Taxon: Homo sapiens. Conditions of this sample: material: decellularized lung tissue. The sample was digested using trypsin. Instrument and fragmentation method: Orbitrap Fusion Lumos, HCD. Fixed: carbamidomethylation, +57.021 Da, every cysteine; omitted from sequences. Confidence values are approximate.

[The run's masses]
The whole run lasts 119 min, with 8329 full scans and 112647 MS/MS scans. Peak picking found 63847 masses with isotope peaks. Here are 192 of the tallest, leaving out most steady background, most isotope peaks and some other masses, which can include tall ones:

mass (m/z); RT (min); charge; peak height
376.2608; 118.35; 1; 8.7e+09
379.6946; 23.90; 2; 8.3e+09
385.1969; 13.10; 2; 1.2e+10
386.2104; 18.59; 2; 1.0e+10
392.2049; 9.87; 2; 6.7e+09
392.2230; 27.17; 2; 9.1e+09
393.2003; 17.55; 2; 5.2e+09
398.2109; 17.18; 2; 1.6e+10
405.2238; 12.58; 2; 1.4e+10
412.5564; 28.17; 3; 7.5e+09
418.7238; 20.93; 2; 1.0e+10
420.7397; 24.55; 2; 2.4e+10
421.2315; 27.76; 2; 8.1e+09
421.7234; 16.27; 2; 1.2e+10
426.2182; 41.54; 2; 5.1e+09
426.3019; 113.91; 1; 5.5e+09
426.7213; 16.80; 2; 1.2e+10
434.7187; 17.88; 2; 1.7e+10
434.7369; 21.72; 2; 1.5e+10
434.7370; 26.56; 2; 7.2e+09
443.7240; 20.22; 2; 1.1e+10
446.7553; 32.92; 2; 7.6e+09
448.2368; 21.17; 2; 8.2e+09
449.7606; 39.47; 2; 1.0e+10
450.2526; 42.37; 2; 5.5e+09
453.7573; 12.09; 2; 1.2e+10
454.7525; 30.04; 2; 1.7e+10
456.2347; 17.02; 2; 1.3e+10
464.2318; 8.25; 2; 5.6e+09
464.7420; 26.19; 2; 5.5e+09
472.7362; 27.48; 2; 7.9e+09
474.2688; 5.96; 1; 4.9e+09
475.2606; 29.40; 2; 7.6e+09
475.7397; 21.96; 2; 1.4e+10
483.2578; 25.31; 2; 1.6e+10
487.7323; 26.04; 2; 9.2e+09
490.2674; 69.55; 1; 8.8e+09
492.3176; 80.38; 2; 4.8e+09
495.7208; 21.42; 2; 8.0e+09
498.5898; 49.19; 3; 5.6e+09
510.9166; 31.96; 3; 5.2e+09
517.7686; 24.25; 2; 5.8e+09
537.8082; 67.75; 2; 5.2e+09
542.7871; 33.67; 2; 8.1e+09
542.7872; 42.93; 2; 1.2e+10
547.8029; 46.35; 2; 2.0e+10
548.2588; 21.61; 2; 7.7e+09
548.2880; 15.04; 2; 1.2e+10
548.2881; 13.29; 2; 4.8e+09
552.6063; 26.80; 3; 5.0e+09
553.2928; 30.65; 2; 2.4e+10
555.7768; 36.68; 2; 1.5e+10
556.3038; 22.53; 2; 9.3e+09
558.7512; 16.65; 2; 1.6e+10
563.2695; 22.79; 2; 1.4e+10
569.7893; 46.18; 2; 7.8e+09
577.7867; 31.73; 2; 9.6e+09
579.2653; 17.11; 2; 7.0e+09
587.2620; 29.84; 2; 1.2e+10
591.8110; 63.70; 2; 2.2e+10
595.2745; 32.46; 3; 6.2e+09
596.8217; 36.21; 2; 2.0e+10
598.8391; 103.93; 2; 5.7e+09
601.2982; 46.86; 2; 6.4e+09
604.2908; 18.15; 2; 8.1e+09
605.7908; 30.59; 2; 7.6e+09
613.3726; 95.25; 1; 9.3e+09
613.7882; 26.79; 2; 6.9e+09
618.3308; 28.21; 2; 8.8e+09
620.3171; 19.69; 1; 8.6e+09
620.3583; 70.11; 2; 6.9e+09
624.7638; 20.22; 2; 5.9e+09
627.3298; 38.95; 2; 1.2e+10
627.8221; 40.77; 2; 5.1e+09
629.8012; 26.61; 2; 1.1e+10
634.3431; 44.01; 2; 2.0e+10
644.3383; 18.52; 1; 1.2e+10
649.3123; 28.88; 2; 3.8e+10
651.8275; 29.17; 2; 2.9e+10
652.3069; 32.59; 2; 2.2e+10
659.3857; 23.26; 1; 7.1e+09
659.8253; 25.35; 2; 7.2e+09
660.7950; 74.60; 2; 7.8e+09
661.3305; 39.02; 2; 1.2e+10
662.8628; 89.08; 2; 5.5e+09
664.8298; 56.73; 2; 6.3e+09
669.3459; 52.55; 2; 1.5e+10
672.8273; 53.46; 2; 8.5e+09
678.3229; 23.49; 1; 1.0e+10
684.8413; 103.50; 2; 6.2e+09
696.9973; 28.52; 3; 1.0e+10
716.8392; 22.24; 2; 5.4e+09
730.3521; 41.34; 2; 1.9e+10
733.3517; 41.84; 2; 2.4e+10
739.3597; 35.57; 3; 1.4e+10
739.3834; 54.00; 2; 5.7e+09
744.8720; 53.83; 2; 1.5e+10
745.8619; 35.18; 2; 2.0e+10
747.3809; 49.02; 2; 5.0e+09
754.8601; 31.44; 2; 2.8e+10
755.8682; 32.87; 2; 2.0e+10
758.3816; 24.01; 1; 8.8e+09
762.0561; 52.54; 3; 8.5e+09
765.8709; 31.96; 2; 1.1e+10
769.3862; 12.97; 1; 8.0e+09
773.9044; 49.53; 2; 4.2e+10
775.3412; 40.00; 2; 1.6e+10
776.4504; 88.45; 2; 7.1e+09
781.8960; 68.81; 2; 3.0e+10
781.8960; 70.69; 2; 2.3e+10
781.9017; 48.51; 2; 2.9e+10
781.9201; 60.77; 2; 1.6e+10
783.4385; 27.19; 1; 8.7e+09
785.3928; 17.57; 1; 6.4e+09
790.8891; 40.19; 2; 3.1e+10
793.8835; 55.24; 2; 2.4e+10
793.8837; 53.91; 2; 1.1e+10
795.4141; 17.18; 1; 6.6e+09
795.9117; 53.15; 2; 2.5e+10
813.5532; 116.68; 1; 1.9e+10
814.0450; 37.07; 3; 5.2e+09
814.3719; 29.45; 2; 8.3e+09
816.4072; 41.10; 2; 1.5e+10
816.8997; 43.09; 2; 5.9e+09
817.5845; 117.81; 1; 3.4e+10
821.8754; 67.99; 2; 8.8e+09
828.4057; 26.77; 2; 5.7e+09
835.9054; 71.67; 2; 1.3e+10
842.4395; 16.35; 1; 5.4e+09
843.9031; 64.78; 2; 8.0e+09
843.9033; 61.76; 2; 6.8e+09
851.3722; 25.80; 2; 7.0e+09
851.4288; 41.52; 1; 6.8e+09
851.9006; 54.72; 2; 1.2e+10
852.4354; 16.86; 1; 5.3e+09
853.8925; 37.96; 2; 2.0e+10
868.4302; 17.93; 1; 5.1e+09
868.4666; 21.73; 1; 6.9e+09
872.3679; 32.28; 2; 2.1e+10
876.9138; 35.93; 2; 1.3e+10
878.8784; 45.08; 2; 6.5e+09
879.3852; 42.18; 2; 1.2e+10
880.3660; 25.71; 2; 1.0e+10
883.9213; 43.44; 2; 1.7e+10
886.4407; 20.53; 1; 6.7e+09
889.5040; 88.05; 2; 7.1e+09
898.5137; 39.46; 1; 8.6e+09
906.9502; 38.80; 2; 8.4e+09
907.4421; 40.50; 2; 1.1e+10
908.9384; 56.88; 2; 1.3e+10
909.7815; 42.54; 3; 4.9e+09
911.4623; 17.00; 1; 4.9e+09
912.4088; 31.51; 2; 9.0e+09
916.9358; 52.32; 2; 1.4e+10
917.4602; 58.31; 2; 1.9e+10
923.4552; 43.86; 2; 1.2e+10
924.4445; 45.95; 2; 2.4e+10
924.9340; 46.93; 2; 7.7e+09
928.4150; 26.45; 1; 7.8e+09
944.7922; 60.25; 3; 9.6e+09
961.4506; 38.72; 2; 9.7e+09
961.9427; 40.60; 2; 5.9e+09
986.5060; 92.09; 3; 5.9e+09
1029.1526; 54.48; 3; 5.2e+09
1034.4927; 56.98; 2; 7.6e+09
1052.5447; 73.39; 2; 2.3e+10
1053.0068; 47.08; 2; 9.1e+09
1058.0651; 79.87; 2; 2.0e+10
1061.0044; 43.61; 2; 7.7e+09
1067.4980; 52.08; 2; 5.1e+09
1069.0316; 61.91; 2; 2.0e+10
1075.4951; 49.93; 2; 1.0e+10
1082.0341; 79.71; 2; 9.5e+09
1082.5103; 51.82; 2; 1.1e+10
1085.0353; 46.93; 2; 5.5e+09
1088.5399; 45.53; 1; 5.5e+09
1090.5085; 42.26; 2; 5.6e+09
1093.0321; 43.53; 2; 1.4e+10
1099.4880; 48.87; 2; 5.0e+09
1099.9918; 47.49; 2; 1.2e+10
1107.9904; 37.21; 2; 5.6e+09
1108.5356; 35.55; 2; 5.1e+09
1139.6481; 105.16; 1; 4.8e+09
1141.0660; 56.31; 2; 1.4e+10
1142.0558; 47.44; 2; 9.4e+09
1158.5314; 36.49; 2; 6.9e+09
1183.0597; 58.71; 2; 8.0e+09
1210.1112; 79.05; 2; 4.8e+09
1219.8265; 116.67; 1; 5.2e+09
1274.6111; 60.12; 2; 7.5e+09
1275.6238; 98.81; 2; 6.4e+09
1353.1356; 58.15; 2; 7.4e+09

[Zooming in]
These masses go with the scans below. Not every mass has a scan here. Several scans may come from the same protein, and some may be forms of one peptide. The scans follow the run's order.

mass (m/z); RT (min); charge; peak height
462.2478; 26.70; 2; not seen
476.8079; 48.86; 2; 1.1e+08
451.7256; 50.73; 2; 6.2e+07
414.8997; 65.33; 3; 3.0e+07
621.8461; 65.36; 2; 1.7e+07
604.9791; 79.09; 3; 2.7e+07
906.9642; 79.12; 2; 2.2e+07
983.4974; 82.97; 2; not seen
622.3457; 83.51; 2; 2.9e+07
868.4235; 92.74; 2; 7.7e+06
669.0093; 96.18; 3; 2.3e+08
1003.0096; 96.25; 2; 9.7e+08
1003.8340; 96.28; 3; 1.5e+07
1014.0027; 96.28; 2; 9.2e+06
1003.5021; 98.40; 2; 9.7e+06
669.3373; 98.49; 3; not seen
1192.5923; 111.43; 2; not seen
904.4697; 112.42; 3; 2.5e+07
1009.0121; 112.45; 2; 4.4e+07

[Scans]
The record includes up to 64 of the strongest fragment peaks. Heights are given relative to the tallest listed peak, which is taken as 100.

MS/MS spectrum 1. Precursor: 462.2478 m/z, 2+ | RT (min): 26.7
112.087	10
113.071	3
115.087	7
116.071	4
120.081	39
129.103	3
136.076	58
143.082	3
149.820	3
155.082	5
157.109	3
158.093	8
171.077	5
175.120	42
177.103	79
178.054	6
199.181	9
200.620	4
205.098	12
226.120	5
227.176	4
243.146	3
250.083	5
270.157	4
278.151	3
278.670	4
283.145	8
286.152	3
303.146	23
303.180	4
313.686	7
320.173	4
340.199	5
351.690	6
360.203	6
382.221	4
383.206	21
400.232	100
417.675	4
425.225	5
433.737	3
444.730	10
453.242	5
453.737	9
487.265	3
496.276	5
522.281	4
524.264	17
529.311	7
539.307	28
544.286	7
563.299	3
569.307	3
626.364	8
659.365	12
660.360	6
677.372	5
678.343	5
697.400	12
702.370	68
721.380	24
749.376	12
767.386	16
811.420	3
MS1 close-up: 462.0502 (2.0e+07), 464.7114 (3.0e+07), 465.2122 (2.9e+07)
Plausible peptides:
  GFYRPGAR [0.99]
What each peak is: 112.087 imm R-NH3, 120.081 imm F, 136.076 imm Y, 155.082 PG internal, 157.109 y1-H2O, 158.093 y1-NH3, 175.120 y1, 177.103 a2, 200.620 y4++, 205.098 b2, 226.120 PGA internal, 270.157 y5-NH3++, 278.670 y5++, 286.152 y3-NH3, 303.180 y3, 320.173 YR internal, 351.690 y6-NH3++, 360.203 y6++, 382.221 y4-H2O, 383.206 y4-NH3, 400.232 y4, 425.225 y7-NH3++, 433.737 y7++, 453.242 parent-H2O++, 453.737 parent-NH3++, 524.264 b4, 539.307 y5-NH3, 678.343 b6, 702.370 y6-NH3, 721.380 a7, 749.376 b7

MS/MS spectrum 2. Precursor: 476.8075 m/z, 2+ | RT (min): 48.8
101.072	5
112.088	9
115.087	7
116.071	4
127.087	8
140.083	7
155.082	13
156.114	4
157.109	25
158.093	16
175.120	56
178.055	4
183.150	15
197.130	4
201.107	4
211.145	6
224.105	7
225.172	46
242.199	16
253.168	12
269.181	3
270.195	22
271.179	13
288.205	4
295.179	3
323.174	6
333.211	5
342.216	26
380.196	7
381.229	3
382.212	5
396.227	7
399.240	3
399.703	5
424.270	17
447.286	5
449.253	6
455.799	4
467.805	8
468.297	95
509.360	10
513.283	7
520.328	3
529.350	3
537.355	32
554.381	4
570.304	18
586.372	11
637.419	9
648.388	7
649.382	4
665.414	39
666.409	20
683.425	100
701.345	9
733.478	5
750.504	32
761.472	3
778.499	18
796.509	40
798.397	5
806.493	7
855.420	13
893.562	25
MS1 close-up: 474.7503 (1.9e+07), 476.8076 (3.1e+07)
Plausible peptides:
  RLPGLQLR [0.99]
What each peak is: 101.072 imm Q, 112.088 imm R-NH3, 127.087 PG-CO internal, 155.082 PG internal, 157.109 y1-H2O, 158.093 y1-NH3, 175.120 y1, 183.150 LP-CO internal, 211.145 LP internal, 242.199 a2, 253.168 b2-NH3, 269.181 b5++, 270.195 b2, 271.179 y2-NH3, 288.205 y2, 333.211 b6++, 342.216 y6++, 396.227 PGLQ internal, 399.240 y3-NH3, 424.270 b4, 467.805 parent-H2O++, 468.297 parent-NH3++, 509.360 a5, 520.328 b5-NH3, 529.350 y4, 537.355 b5, 586.372 y5, 637.419 a6, 648.388 b6-NH3, 665.414 b6, 683.425 y6, 750.504 a7, 761.472 b7-NH3, 778.499 b7, 796.509 y7

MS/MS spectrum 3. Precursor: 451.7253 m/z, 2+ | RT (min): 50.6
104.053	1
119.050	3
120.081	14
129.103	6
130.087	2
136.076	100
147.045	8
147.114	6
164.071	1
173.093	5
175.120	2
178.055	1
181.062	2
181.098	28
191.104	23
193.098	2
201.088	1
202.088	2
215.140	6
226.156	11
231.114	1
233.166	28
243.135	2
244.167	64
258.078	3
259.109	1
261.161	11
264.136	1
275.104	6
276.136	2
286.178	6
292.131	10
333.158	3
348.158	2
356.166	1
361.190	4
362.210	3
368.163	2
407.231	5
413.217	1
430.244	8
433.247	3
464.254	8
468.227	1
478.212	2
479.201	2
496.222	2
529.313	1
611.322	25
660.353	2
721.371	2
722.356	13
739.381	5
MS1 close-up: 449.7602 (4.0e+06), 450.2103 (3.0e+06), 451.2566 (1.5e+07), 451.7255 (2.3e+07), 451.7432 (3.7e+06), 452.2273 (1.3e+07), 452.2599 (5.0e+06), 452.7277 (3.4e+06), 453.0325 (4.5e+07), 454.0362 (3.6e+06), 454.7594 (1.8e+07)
Plausible peptides:
  YQFGYPK [0.99]
What each peak is: 120.081 imm F, 129.103 y1-H2O, 130.087 y1-NH3, 136.076 imm Y, 147.114 y1, 226.156 y2-H2O, 244.167 y2, 264.136 a2, 275.104 b2-NH3, 276.136 QF internal, 292.131 b2, 333.158 QFG internal, 368.163 FGY internal, 407.231 y3, 464.254 y4, 468.227 a4, 478.212 b4-H2O, 479.201 b4-NH3, 496.222 b4, 611.322 y5, 722.356 y6-NH3, 739.381 y6

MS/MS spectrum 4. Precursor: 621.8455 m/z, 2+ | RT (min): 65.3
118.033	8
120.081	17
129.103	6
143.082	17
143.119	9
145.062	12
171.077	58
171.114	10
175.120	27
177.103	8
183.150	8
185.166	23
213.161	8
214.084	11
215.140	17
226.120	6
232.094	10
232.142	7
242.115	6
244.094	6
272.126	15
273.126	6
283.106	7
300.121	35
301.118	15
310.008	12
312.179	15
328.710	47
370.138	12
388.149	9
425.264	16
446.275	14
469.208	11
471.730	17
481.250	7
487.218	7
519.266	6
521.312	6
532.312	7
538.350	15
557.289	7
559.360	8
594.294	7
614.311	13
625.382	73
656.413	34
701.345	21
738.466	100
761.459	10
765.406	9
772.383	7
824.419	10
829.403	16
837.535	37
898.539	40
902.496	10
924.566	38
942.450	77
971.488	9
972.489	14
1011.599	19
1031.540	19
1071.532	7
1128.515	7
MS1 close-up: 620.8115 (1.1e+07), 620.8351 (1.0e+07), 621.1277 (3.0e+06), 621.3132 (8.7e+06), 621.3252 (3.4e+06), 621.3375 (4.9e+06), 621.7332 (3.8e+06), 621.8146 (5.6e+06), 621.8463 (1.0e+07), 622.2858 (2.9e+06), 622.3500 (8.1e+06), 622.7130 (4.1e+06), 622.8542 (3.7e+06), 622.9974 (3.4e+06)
Plausible peptides:
  SGSSSVLSLLHR [0.99]
What each peak is: 145.062 b2, 175.120 y1, 214.084 b3-H2O, 232.094 b3, 301.118 b4-H2O, 312.179 y2, 388.149 b5-H2O, 425.264 y3, 487.218 b6-H2O, 538.350 y4, 625.382 y5, 738.466 y6, 837.535 y7, 924.566 y8, 1011.599 y9

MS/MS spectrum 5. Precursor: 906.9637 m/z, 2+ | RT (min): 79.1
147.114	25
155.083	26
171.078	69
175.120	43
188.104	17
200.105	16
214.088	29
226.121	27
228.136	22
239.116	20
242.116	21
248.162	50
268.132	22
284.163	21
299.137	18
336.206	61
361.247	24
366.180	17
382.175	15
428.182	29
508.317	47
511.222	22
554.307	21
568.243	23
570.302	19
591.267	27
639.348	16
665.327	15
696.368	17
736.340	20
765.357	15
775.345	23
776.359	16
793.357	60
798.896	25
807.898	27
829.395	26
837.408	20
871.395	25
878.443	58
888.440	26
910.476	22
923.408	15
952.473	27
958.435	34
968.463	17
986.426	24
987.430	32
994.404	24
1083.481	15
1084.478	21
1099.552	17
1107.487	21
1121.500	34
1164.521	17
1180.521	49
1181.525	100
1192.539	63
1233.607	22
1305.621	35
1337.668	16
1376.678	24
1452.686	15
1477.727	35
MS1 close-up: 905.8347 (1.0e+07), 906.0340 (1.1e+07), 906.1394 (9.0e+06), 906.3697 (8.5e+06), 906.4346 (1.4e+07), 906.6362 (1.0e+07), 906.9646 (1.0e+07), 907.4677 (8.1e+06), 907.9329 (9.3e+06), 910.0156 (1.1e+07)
Plausible peptides:
  VVHTNYDEYAIFLTK [0.99]
What each peak is: 147.114 y1, 248.162 y2, 336.206 b3, 361.247 y3, 508.317 y4, 798.896 y13-H2O++, 807.898 y13++, 829.395 b7, 958.435 b8, 1121.500 b9, 1192.539 b10, 1305.621 b11, 1376.678 y11, 1452.686 b12, 1477.727 y12

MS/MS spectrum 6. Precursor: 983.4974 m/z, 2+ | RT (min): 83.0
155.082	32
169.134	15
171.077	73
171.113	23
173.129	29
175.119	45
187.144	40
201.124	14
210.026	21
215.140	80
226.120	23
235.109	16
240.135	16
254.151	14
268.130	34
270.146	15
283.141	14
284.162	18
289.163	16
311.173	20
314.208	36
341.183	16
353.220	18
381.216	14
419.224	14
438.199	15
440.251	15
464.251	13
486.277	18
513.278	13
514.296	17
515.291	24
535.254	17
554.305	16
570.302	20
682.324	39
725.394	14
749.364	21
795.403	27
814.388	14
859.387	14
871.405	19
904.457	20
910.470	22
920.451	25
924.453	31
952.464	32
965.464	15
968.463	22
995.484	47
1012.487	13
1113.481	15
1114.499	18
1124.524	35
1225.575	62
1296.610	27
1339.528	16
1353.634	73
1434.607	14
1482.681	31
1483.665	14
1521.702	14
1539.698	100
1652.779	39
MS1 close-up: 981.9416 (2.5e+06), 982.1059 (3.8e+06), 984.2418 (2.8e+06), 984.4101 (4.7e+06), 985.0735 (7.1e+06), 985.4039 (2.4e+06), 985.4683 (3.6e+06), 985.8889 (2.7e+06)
Plausible peptides:
  TLVLGEGATEAEISMTSTR [0.99]
What each peak is: 171.113 LG internal, 173.129 IS-CO internal, 175.119 y1, 187.144 a2, 201.124 IS internal, 215.140 b2, 314.208 b3, 464.251 y4, 682.324 y6, 795.403 y7, 924.453 y8, 995.484 y9, 1124.524 y10, 1225.575 y11, 1296.610 y12, 1353.634 y13, 1482.681 y14, 1521.702 y15-H2O, 1539.698 y15, 1652.779 y16

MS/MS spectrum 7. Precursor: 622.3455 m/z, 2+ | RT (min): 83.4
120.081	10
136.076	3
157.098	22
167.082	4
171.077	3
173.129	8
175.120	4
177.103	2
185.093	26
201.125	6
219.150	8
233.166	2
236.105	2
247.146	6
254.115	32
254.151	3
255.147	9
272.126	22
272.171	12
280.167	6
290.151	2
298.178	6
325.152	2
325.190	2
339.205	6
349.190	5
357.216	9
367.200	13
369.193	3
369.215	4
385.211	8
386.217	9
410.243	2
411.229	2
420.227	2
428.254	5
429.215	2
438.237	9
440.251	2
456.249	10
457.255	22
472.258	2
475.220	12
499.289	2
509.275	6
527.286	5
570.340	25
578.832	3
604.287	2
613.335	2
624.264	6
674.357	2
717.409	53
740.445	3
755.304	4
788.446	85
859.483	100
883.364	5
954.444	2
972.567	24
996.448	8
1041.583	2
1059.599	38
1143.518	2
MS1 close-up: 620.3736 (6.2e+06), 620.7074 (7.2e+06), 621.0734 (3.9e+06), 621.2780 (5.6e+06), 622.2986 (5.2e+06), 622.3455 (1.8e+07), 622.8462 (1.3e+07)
Plausible peptides:
  SPSLAAFLANPR [0.99]
What each peak is: 120.081 imm F, 157.098 a2, 167.082 b2-H2O, 173.129 SL-CO internal, 175.120 y1, 185.093 b2, 201.125 SL internal, 254.115 b3-H2O, 255.147 y2-NH3, 272.126 b3, 272.171 y2, 280.167 PSL-H2O internal, 290.151 AAF internal, 298.178 PSL internal, 357.216 a4, 367.200 b4-H2O, 369.193 y3-NH3, 369.215 PSLA internal, 385.211 b4, 386.217 y3, 428.254 a5, 438.237 b5-H2O, 440.251 PSLAA internal, 456.249 b5, 457.255 y4, 499.289 a6, 509.275 b6-H2O, 527.286 b6, 570.340 y5, 578.832 y11++, 674.357 b7, 717.409 y6, 788.446 y7, 859.483 y8, 972.567 y9, 1041.583 y10-H2O, 1059.599 y10

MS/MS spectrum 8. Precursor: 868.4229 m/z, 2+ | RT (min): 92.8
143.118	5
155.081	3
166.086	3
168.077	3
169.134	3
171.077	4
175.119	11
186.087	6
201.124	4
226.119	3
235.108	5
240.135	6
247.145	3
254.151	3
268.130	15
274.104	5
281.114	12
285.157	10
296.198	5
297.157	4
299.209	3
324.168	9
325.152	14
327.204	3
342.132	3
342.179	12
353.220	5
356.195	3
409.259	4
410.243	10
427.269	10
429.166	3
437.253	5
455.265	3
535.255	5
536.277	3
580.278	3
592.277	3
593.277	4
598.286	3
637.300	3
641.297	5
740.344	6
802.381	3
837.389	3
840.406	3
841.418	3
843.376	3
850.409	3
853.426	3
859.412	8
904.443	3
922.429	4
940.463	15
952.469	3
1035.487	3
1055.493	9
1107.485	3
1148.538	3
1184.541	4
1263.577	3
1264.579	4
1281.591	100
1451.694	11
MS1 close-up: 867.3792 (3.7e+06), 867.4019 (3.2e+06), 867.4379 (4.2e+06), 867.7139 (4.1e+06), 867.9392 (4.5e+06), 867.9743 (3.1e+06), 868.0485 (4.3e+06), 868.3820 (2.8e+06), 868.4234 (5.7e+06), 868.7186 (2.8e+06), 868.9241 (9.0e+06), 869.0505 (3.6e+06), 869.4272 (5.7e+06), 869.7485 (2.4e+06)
Plausible peptides:
  QGVGIPEDSIFTMADR [0.99]
What each peak is: 168.077 b2-H2O, 175.119 y1, 186.087 b2, 201.124 SI internal, 268.130 b3-NH3, 285.157 b3, 324.168 b4-H2O, 325.152 b4-NH3, 327.204 GVGI internal, 342.132 PED internal, 342.179 b4, 427.269 a5, 429.166 PEDS internal, 437.253 b5-H2O, 455.265 b5, 593.277 y5, 641.297 y11++, 740.344 y6, 853.426 y7, 859.412 parent-H2O++, 940.463 y8, 1055.493 y9, 1184.541 y10, 1263.577 y11-H2O, 1264.579 y11-NH3, 1281.591 y11, 1451.694 y13

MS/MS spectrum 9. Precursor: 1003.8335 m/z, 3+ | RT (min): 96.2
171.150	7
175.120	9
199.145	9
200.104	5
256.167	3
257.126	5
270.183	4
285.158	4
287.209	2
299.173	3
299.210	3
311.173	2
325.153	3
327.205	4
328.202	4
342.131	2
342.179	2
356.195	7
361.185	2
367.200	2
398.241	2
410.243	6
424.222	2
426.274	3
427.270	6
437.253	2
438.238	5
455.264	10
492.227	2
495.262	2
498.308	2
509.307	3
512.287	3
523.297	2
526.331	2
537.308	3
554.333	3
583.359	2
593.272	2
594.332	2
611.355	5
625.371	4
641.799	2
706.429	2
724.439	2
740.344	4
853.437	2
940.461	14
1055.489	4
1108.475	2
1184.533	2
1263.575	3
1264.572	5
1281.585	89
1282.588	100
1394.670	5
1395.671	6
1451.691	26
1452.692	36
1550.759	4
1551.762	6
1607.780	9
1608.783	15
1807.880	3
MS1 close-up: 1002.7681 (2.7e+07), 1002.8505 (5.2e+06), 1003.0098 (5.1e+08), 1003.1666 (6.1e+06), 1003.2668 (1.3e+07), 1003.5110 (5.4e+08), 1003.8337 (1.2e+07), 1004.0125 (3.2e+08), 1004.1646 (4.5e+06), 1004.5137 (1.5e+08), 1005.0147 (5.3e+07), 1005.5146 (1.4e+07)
Plausible peptides:
  ETLLQ(deam)DFRVVAQ(deam)GVGIPEDSIFTMADR [0.35]
  ETLLQDFR(cit)VVAQ(deam)GVGIPEDSIFTMADR [0.30]
  ETLLQDFRVVAQ(deam)GVGIPEDSIFTMADR picked at isotope +1 [0.10]
  ETLLQ(deam)DFR(cit)VVAQGVGIPEDSIFTMADR [0.10]
What each peak is, taking the likeliest candidate: 175.120 y1, 270.183 VVA internal, 327.205 GVGI internal, 342.131 PED internal, 361.185 y3, 492.227 y4, 593.272 y5, 740.344 y6, 853.437 y7, 940.461 y8, 1055.489 y9, 1184.533 y10, 1263.575 y11-H2O, 1281.585 y11, 1282.588 y11 isotope, 1394.670 y12, 1395.671 y12 isotope, 1451.691 y13, 1452.692 y13 isotope, 1550.759 y14, 1551.762 y14 isotope, 1607.780 y15, 1608.783 y15 isotope

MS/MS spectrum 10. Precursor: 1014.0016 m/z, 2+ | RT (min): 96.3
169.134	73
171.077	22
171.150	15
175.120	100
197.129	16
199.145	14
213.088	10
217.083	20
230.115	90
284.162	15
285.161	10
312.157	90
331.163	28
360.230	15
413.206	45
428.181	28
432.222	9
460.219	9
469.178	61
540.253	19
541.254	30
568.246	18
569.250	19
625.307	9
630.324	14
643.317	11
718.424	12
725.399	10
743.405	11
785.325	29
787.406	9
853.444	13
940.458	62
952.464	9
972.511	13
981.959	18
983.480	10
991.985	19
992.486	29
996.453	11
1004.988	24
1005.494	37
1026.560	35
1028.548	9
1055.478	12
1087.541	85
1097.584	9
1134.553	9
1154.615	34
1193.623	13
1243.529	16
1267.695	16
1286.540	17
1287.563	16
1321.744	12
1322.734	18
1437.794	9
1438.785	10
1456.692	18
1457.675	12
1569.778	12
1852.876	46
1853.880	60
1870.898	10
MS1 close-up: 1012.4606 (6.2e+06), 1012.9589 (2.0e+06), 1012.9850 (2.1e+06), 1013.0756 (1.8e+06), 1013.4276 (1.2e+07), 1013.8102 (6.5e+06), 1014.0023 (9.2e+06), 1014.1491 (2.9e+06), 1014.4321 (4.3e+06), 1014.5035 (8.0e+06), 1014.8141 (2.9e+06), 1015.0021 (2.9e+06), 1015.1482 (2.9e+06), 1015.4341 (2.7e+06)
Plausible peptides: unassigned

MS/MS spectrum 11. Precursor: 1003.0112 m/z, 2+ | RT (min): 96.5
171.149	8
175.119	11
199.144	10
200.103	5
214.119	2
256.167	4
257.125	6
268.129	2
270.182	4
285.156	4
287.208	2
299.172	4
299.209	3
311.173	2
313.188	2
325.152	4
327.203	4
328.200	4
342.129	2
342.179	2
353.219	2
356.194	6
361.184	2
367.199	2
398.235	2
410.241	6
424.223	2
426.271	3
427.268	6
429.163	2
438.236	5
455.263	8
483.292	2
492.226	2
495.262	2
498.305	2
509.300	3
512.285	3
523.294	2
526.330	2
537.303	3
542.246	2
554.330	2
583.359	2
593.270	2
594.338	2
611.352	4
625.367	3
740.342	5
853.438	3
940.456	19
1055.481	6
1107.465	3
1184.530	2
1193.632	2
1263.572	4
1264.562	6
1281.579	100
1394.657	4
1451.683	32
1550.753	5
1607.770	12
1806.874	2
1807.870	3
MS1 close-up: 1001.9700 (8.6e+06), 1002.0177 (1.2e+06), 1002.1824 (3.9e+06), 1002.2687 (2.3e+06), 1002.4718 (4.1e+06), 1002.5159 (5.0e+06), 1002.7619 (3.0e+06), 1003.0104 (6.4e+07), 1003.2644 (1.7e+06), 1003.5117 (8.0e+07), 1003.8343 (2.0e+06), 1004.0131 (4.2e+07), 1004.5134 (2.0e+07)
Relative to scan 8, this peptide measures about 269.18 Da heavier. Shared peaks include that scan's y1, y5, y6, y8, y9, y10, y11 and y13. Moved by the same mass: that scan's b2 to 455.263 (b5 here), b3 to 554.330 (b6 here), b4 to 611.352 (b7 here).
Plausible peptides:
  VVAQGVGIPEDSIFTMADR [0.99]
What each peak is: 171.149 a2, 175.119 y1, 199.144 b2, 200.103 AQ internal, 214.119 GVG internal, 257.125 AQG internal, 270.182 b3, 285.156 QGV internal, 299.172 VAQ internal, 327.203 GVGI internal, 342.129 PED internal, 342.179 QGVG internal, 356.194 VAQG internal, 361.184 y3, 398.235 b4, 427.268 a5, 429.163 PEDS internal, 438.236 b5-NH3, 455.263 b5, 492.226 y4, 537.303 b6-NH3, 542.246 PEDSI internal, 554.330 b6, 583.359 a7, 593.270 y5, 611.352 b7, 740.342 y6, 940.456 y8, 1055.481 y9, 1184.530 y10, 1263.572 y11-H2O, 1264.562 y11-NH3, 1281.579 y11, 1394.657 y12, 1451.683 y13, 1550.753 y14, 1607.770 y15, 1806.874 y17, 1807.870 y17 isotope

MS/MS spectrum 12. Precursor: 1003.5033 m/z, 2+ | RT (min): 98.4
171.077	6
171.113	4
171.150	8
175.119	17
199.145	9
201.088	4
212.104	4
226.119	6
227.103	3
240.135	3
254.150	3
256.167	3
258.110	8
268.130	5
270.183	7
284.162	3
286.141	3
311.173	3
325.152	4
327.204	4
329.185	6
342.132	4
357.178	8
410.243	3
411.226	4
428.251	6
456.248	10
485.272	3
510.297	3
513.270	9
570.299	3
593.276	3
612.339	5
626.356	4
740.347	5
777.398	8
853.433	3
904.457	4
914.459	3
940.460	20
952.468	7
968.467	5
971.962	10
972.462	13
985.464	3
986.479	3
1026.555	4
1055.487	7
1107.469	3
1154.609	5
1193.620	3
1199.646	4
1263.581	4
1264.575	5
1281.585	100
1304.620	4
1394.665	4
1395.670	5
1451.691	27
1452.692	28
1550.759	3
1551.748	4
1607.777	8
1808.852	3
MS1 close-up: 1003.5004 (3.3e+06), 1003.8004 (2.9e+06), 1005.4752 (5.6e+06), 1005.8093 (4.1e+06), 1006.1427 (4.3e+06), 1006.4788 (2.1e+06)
Against scan 11, the neutral mass is about 0.98 Da heavier. Recurring here: scan 11's y6, y8, y9, y11, y12, y13, y14 and y15. Shifted by that mass: that scan's b5 to 456.248, b7 to 612.339.
Plausible peptides:
  VVAQ(deam)GVGIPEDSIFTMADR [0.99]
What each peak is: 171.113 VA internal, 171.150 a2, 175.119 y1, 199.145 b2, 201.088 AQ(deam) internal, 227.103 PE internal, 258.110 AQ(deam)G internal, 270.183 b3, 286.141 Q(deam)GV internal, 327.204 GVGI internal, 342.132 PED internal, 357.178 VAQ(deam)G internal, 428.251 a5, 456.248 b5, 593.276 y5, 612.339 b7, 740.347 y6, 853.433 y7, 940.460 y8, 1055.487 y9, 1263.581 y11-H2O, 1264.575 y11-H2O isotope, 1281.585 y11, 1394.665 y12, 1395.670 y12 isotope, 1451.691 y13, 1452.692 y13 isotope, 1550.759 y14, 1607.777 y15

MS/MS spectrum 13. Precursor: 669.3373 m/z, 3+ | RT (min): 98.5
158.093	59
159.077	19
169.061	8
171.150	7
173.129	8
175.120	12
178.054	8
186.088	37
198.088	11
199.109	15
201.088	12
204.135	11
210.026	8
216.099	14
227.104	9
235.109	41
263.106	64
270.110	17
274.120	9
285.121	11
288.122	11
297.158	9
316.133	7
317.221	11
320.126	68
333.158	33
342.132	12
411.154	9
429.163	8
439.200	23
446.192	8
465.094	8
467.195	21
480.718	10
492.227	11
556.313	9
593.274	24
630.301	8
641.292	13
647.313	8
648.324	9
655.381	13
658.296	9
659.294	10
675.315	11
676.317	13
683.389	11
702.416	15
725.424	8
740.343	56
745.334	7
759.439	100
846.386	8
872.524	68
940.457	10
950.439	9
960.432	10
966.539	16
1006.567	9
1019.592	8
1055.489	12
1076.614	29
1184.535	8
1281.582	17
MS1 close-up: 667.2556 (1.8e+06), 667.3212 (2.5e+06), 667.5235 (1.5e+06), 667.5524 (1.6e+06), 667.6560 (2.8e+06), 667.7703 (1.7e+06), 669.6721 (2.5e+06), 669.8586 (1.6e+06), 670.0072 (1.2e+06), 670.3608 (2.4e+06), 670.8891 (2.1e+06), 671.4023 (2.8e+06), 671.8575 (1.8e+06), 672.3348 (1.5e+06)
The same neutral mass as scan 12, in a different charge state and at about the same time. Recurring here: scan 12's y1, y5, y6, y8, y9 and y11.
Plausible peptides:
  VVAQ(deam)GVGIPEDSIFTMADR [0.80]
What each peak is: 158.093 y1-NH3, 171.150 a2, 175.120 y1, 342.132 PED internal, 429.163 PEDS internal, 492.227 y4, 593.274 y5, 641.292 y11++, 725.424 b8, 740.343 y6, 940.457 y8, 1055.489 y9, 1184.535 y10, 1281.582 y11

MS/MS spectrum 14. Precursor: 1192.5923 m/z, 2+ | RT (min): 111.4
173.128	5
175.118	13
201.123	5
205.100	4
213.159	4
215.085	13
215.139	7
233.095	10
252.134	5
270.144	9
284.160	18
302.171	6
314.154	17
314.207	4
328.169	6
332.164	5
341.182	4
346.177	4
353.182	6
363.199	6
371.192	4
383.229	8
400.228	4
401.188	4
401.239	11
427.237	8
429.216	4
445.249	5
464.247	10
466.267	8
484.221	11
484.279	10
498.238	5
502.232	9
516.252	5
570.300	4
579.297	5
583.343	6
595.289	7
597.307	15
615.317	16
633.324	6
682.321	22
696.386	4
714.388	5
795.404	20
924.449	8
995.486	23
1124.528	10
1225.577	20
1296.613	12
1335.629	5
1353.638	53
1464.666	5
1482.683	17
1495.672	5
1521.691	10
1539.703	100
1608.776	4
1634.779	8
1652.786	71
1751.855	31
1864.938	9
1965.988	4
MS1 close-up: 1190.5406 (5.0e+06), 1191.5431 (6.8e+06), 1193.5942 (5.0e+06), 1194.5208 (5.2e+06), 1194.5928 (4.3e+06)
Compared with scan 6, the neutral mass is about 418.19 Da heavier. Recurring here: that scan's y9, y10, y11, y12, y13, y14, y15 and y16. Moved by the same mass: scan 6's b2 to 633.324 (b6 here).
Plausible peptides:
  MTVSTLVLGEGATEAEISMTSTR [0.99]
What each peak is: 173.128 TV-CO internal, 175.118 y1, 201.123 TV internal, 205.100 a2, 213.159 LV internal, 215.085 b2-H2O, 215.139 TL internal, 233.095 b2, 284.160 STL-H2O internal, 302.171 STL internal, 314.154 b3-H2O, 314.207 TLV internal, 332.164 b3, 346.177 y3-NH3, 363.199 y3, 401.188 b4-H2O, 401.239 VSTL internal, 464.247 y4, 502.232 b5-H2O, 595.289 y5, 615.317 b6-H2O, 633.324 b6, 682.321 y6, 714.388 b7-H2O, 795.404 y7, 924.449 y8, 995.486 y9, 1124.528 y10, 1225.577 y11, 1296.613 y12, 1335.629 y13-H2O, 1353.638 y13, 1464.666 y14-H2O, 1482.683 y14, 1521.691 y15-H2O, 1539.703 y15, 1634.779 y16-H2O, 1652.786 y16, 1751.855 y17, 1864.938 y18, 1965.988 y19

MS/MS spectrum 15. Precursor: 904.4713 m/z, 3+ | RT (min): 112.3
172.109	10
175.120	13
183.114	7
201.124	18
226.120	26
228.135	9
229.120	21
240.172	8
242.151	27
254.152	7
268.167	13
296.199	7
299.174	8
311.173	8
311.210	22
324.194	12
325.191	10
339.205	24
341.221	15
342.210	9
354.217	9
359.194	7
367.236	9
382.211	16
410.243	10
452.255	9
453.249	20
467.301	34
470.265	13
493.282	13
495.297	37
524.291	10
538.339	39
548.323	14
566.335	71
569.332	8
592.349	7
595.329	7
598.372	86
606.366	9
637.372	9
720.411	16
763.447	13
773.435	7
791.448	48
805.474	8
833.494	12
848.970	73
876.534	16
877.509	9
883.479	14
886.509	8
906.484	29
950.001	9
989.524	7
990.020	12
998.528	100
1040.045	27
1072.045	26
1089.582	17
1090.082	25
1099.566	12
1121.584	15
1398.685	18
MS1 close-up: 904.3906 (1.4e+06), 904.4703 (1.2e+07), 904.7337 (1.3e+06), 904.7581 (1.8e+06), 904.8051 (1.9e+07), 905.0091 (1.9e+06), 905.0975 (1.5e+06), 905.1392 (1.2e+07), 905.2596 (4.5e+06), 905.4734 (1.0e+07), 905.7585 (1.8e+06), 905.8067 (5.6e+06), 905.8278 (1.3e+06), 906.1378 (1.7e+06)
Plausible peptides:
  EVLQVM(ox)PSDSFFFSIVRDPAALAR [0.90]
What each peak is: 175.120 y1, 201.124 a2, 229.120 b2, 324.194 b3-H2O, 341.221 VLQ internal, 452.255 b4-H2O, 470.265 b4, 569.332 b5, 598.372 y6, 848.970 y15++, 906.484 y16++, 950.001 y17++, 989.524 y18-H2O++, 990.020 y18-NH3++, 998.528 y18++, 1040.045 y19-CH4SO++, 1072.045 y19++, 1089.582 y20-CH4SO++, 1090.082 y20-CH4SO++ isotope, 1121.584 y20++

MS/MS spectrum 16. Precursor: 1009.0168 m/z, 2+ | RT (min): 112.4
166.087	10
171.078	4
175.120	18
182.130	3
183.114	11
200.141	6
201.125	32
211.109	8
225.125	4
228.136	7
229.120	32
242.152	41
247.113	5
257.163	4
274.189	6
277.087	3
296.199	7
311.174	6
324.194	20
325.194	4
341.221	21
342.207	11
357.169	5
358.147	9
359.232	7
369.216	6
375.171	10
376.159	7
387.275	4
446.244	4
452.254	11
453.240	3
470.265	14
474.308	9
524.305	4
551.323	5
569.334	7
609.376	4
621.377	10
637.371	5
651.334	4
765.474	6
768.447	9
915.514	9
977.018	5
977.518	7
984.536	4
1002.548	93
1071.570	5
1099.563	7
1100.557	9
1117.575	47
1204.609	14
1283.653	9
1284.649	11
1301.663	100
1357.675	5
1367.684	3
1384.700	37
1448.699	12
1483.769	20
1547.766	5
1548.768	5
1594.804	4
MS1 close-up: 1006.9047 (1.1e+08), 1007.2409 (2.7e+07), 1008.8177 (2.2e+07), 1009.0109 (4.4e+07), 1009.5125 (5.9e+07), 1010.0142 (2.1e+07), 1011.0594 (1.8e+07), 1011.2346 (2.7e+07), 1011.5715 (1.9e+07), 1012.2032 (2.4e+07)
Relative to scan 15, the neutral mass is about 694.37 Da lighter. Recurring here: scan 15's b2, b4, b5 and y1. Shifted by that mass, divided by the ion's charge: that scan's y18++ to 651.334 (y11++ here).
Plausible peptides:
  EVLQVM(ox)PSDSFFFSIVR [0.99]
What each peak is: 175.120 y1, 200.141 QV-CO internal, 201.125 a2, 211.109 b2-H2O, 228.136 QV internal, 229.120 b2, 242.152 LQ internal, 247.113 VM(ox) internal, 257.163 y2-NH3, 274.189 y2, 324.194 b3-H2O, 341.221 VLQ internal, 342.207 b3, 375.171 QVM(ox) internal, 387.275 y3, 452.254 b4-H2O, 453.240 b4-NH3, 470.265 b4, 474.308 y4, 551.323 b5-H2O, 569.334 b5, 621.377 y5, 651.334 y11++, 768.447 y6, 915.514 y7, 977.018 parent-CH4SO++, 977.518 parent-CH4SO++ isotope, 984.536 y8-H2O, 1002.548 y8, 1099.563 y9-H2O, 1100.557 y9-NH3, 1117.575 y9, 1204.609 y10, 1283.653 y11-H2O, 1284.649 y11-H2O isotope, 1301.663 y11, 1384.700 y12-CH4SO, 1448.699 y12, 1483.769 y13-CH4SO, 1547.766 y13, 1548.768 y13 isotope

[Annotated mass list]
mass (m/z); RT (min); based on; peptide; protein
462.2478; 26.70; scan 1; GFYRPGAR; GAL3ST4
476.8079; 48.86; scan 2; RLPGLQLR; GAL3ST4
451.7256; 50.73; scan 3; YQFGYPK; GAL3ST4
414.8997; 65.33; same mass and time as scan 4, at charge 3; SGSSSVLSLLHR; GAL3ST4
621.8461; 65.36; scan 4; SGSSSVLSLLHR; GAL3ST4
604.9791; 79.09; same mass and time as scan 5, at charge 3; VVHTNYDEYAIFLTK; AMBP
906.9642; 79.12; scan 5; VVHTNYDEYAIFLTK; AMBP
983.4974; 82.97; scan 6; TLVLGEGATEAEISMTSTR; AMBP
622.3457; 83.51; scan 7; SPSLAAFLANPR; GAL3ST4
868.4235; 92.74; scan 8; QGVGIPEDSIFTMADR; AMBP
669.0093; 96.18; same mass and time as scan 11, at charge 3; VVAQGVGIPEDSIFTMADR; AMBP
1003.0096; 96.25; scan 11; VVAQGVGIPEDSIFTMADR; AMBP
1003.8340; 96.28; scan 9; ETLLQ(deam)DFRVVAQ(deam)GVGIPEDSIFTMADR (modification uncertain); AMBP
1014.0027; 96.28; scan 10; unassigned; -
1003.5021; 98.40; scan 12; VVAQ(deam)GVGIPEDSIFTMADR; AMBP
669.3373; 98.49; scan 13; VVAQ(deam)GVGIPEDSIFTMADR (uncertain); AMBP, if the peptide is right
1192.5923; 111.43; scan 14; MTVSTLVLGEGATEAEISMTSTR; AMBP
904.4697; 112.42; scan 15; EVLQVM(ox)PSDSFFFSIVRDPAALAR; GAL3ST4
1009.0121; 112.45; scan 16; EVLQVM(ox)PSDSFFFSIVR; GAL3ST4

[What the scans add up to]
- Scans 1, 2, 3, 4, 7, 15 and 16: 7 peptides of Galactose-3-O-sulfotransferase 4 (GAL3ST4, Q96RP7). These scans cover residues 42-49, 77-88, 103-109, 143-166 and 182-201 of its 486 residues.
- Scans 5, 6, 8, 9, 11, 12 and 14: 6 peptides of Protein AMBP (AMBP, P02760). These scans cover residues 63-85, 122-136 and 159-185 of its 352 residues. Scan 13 may belong here too.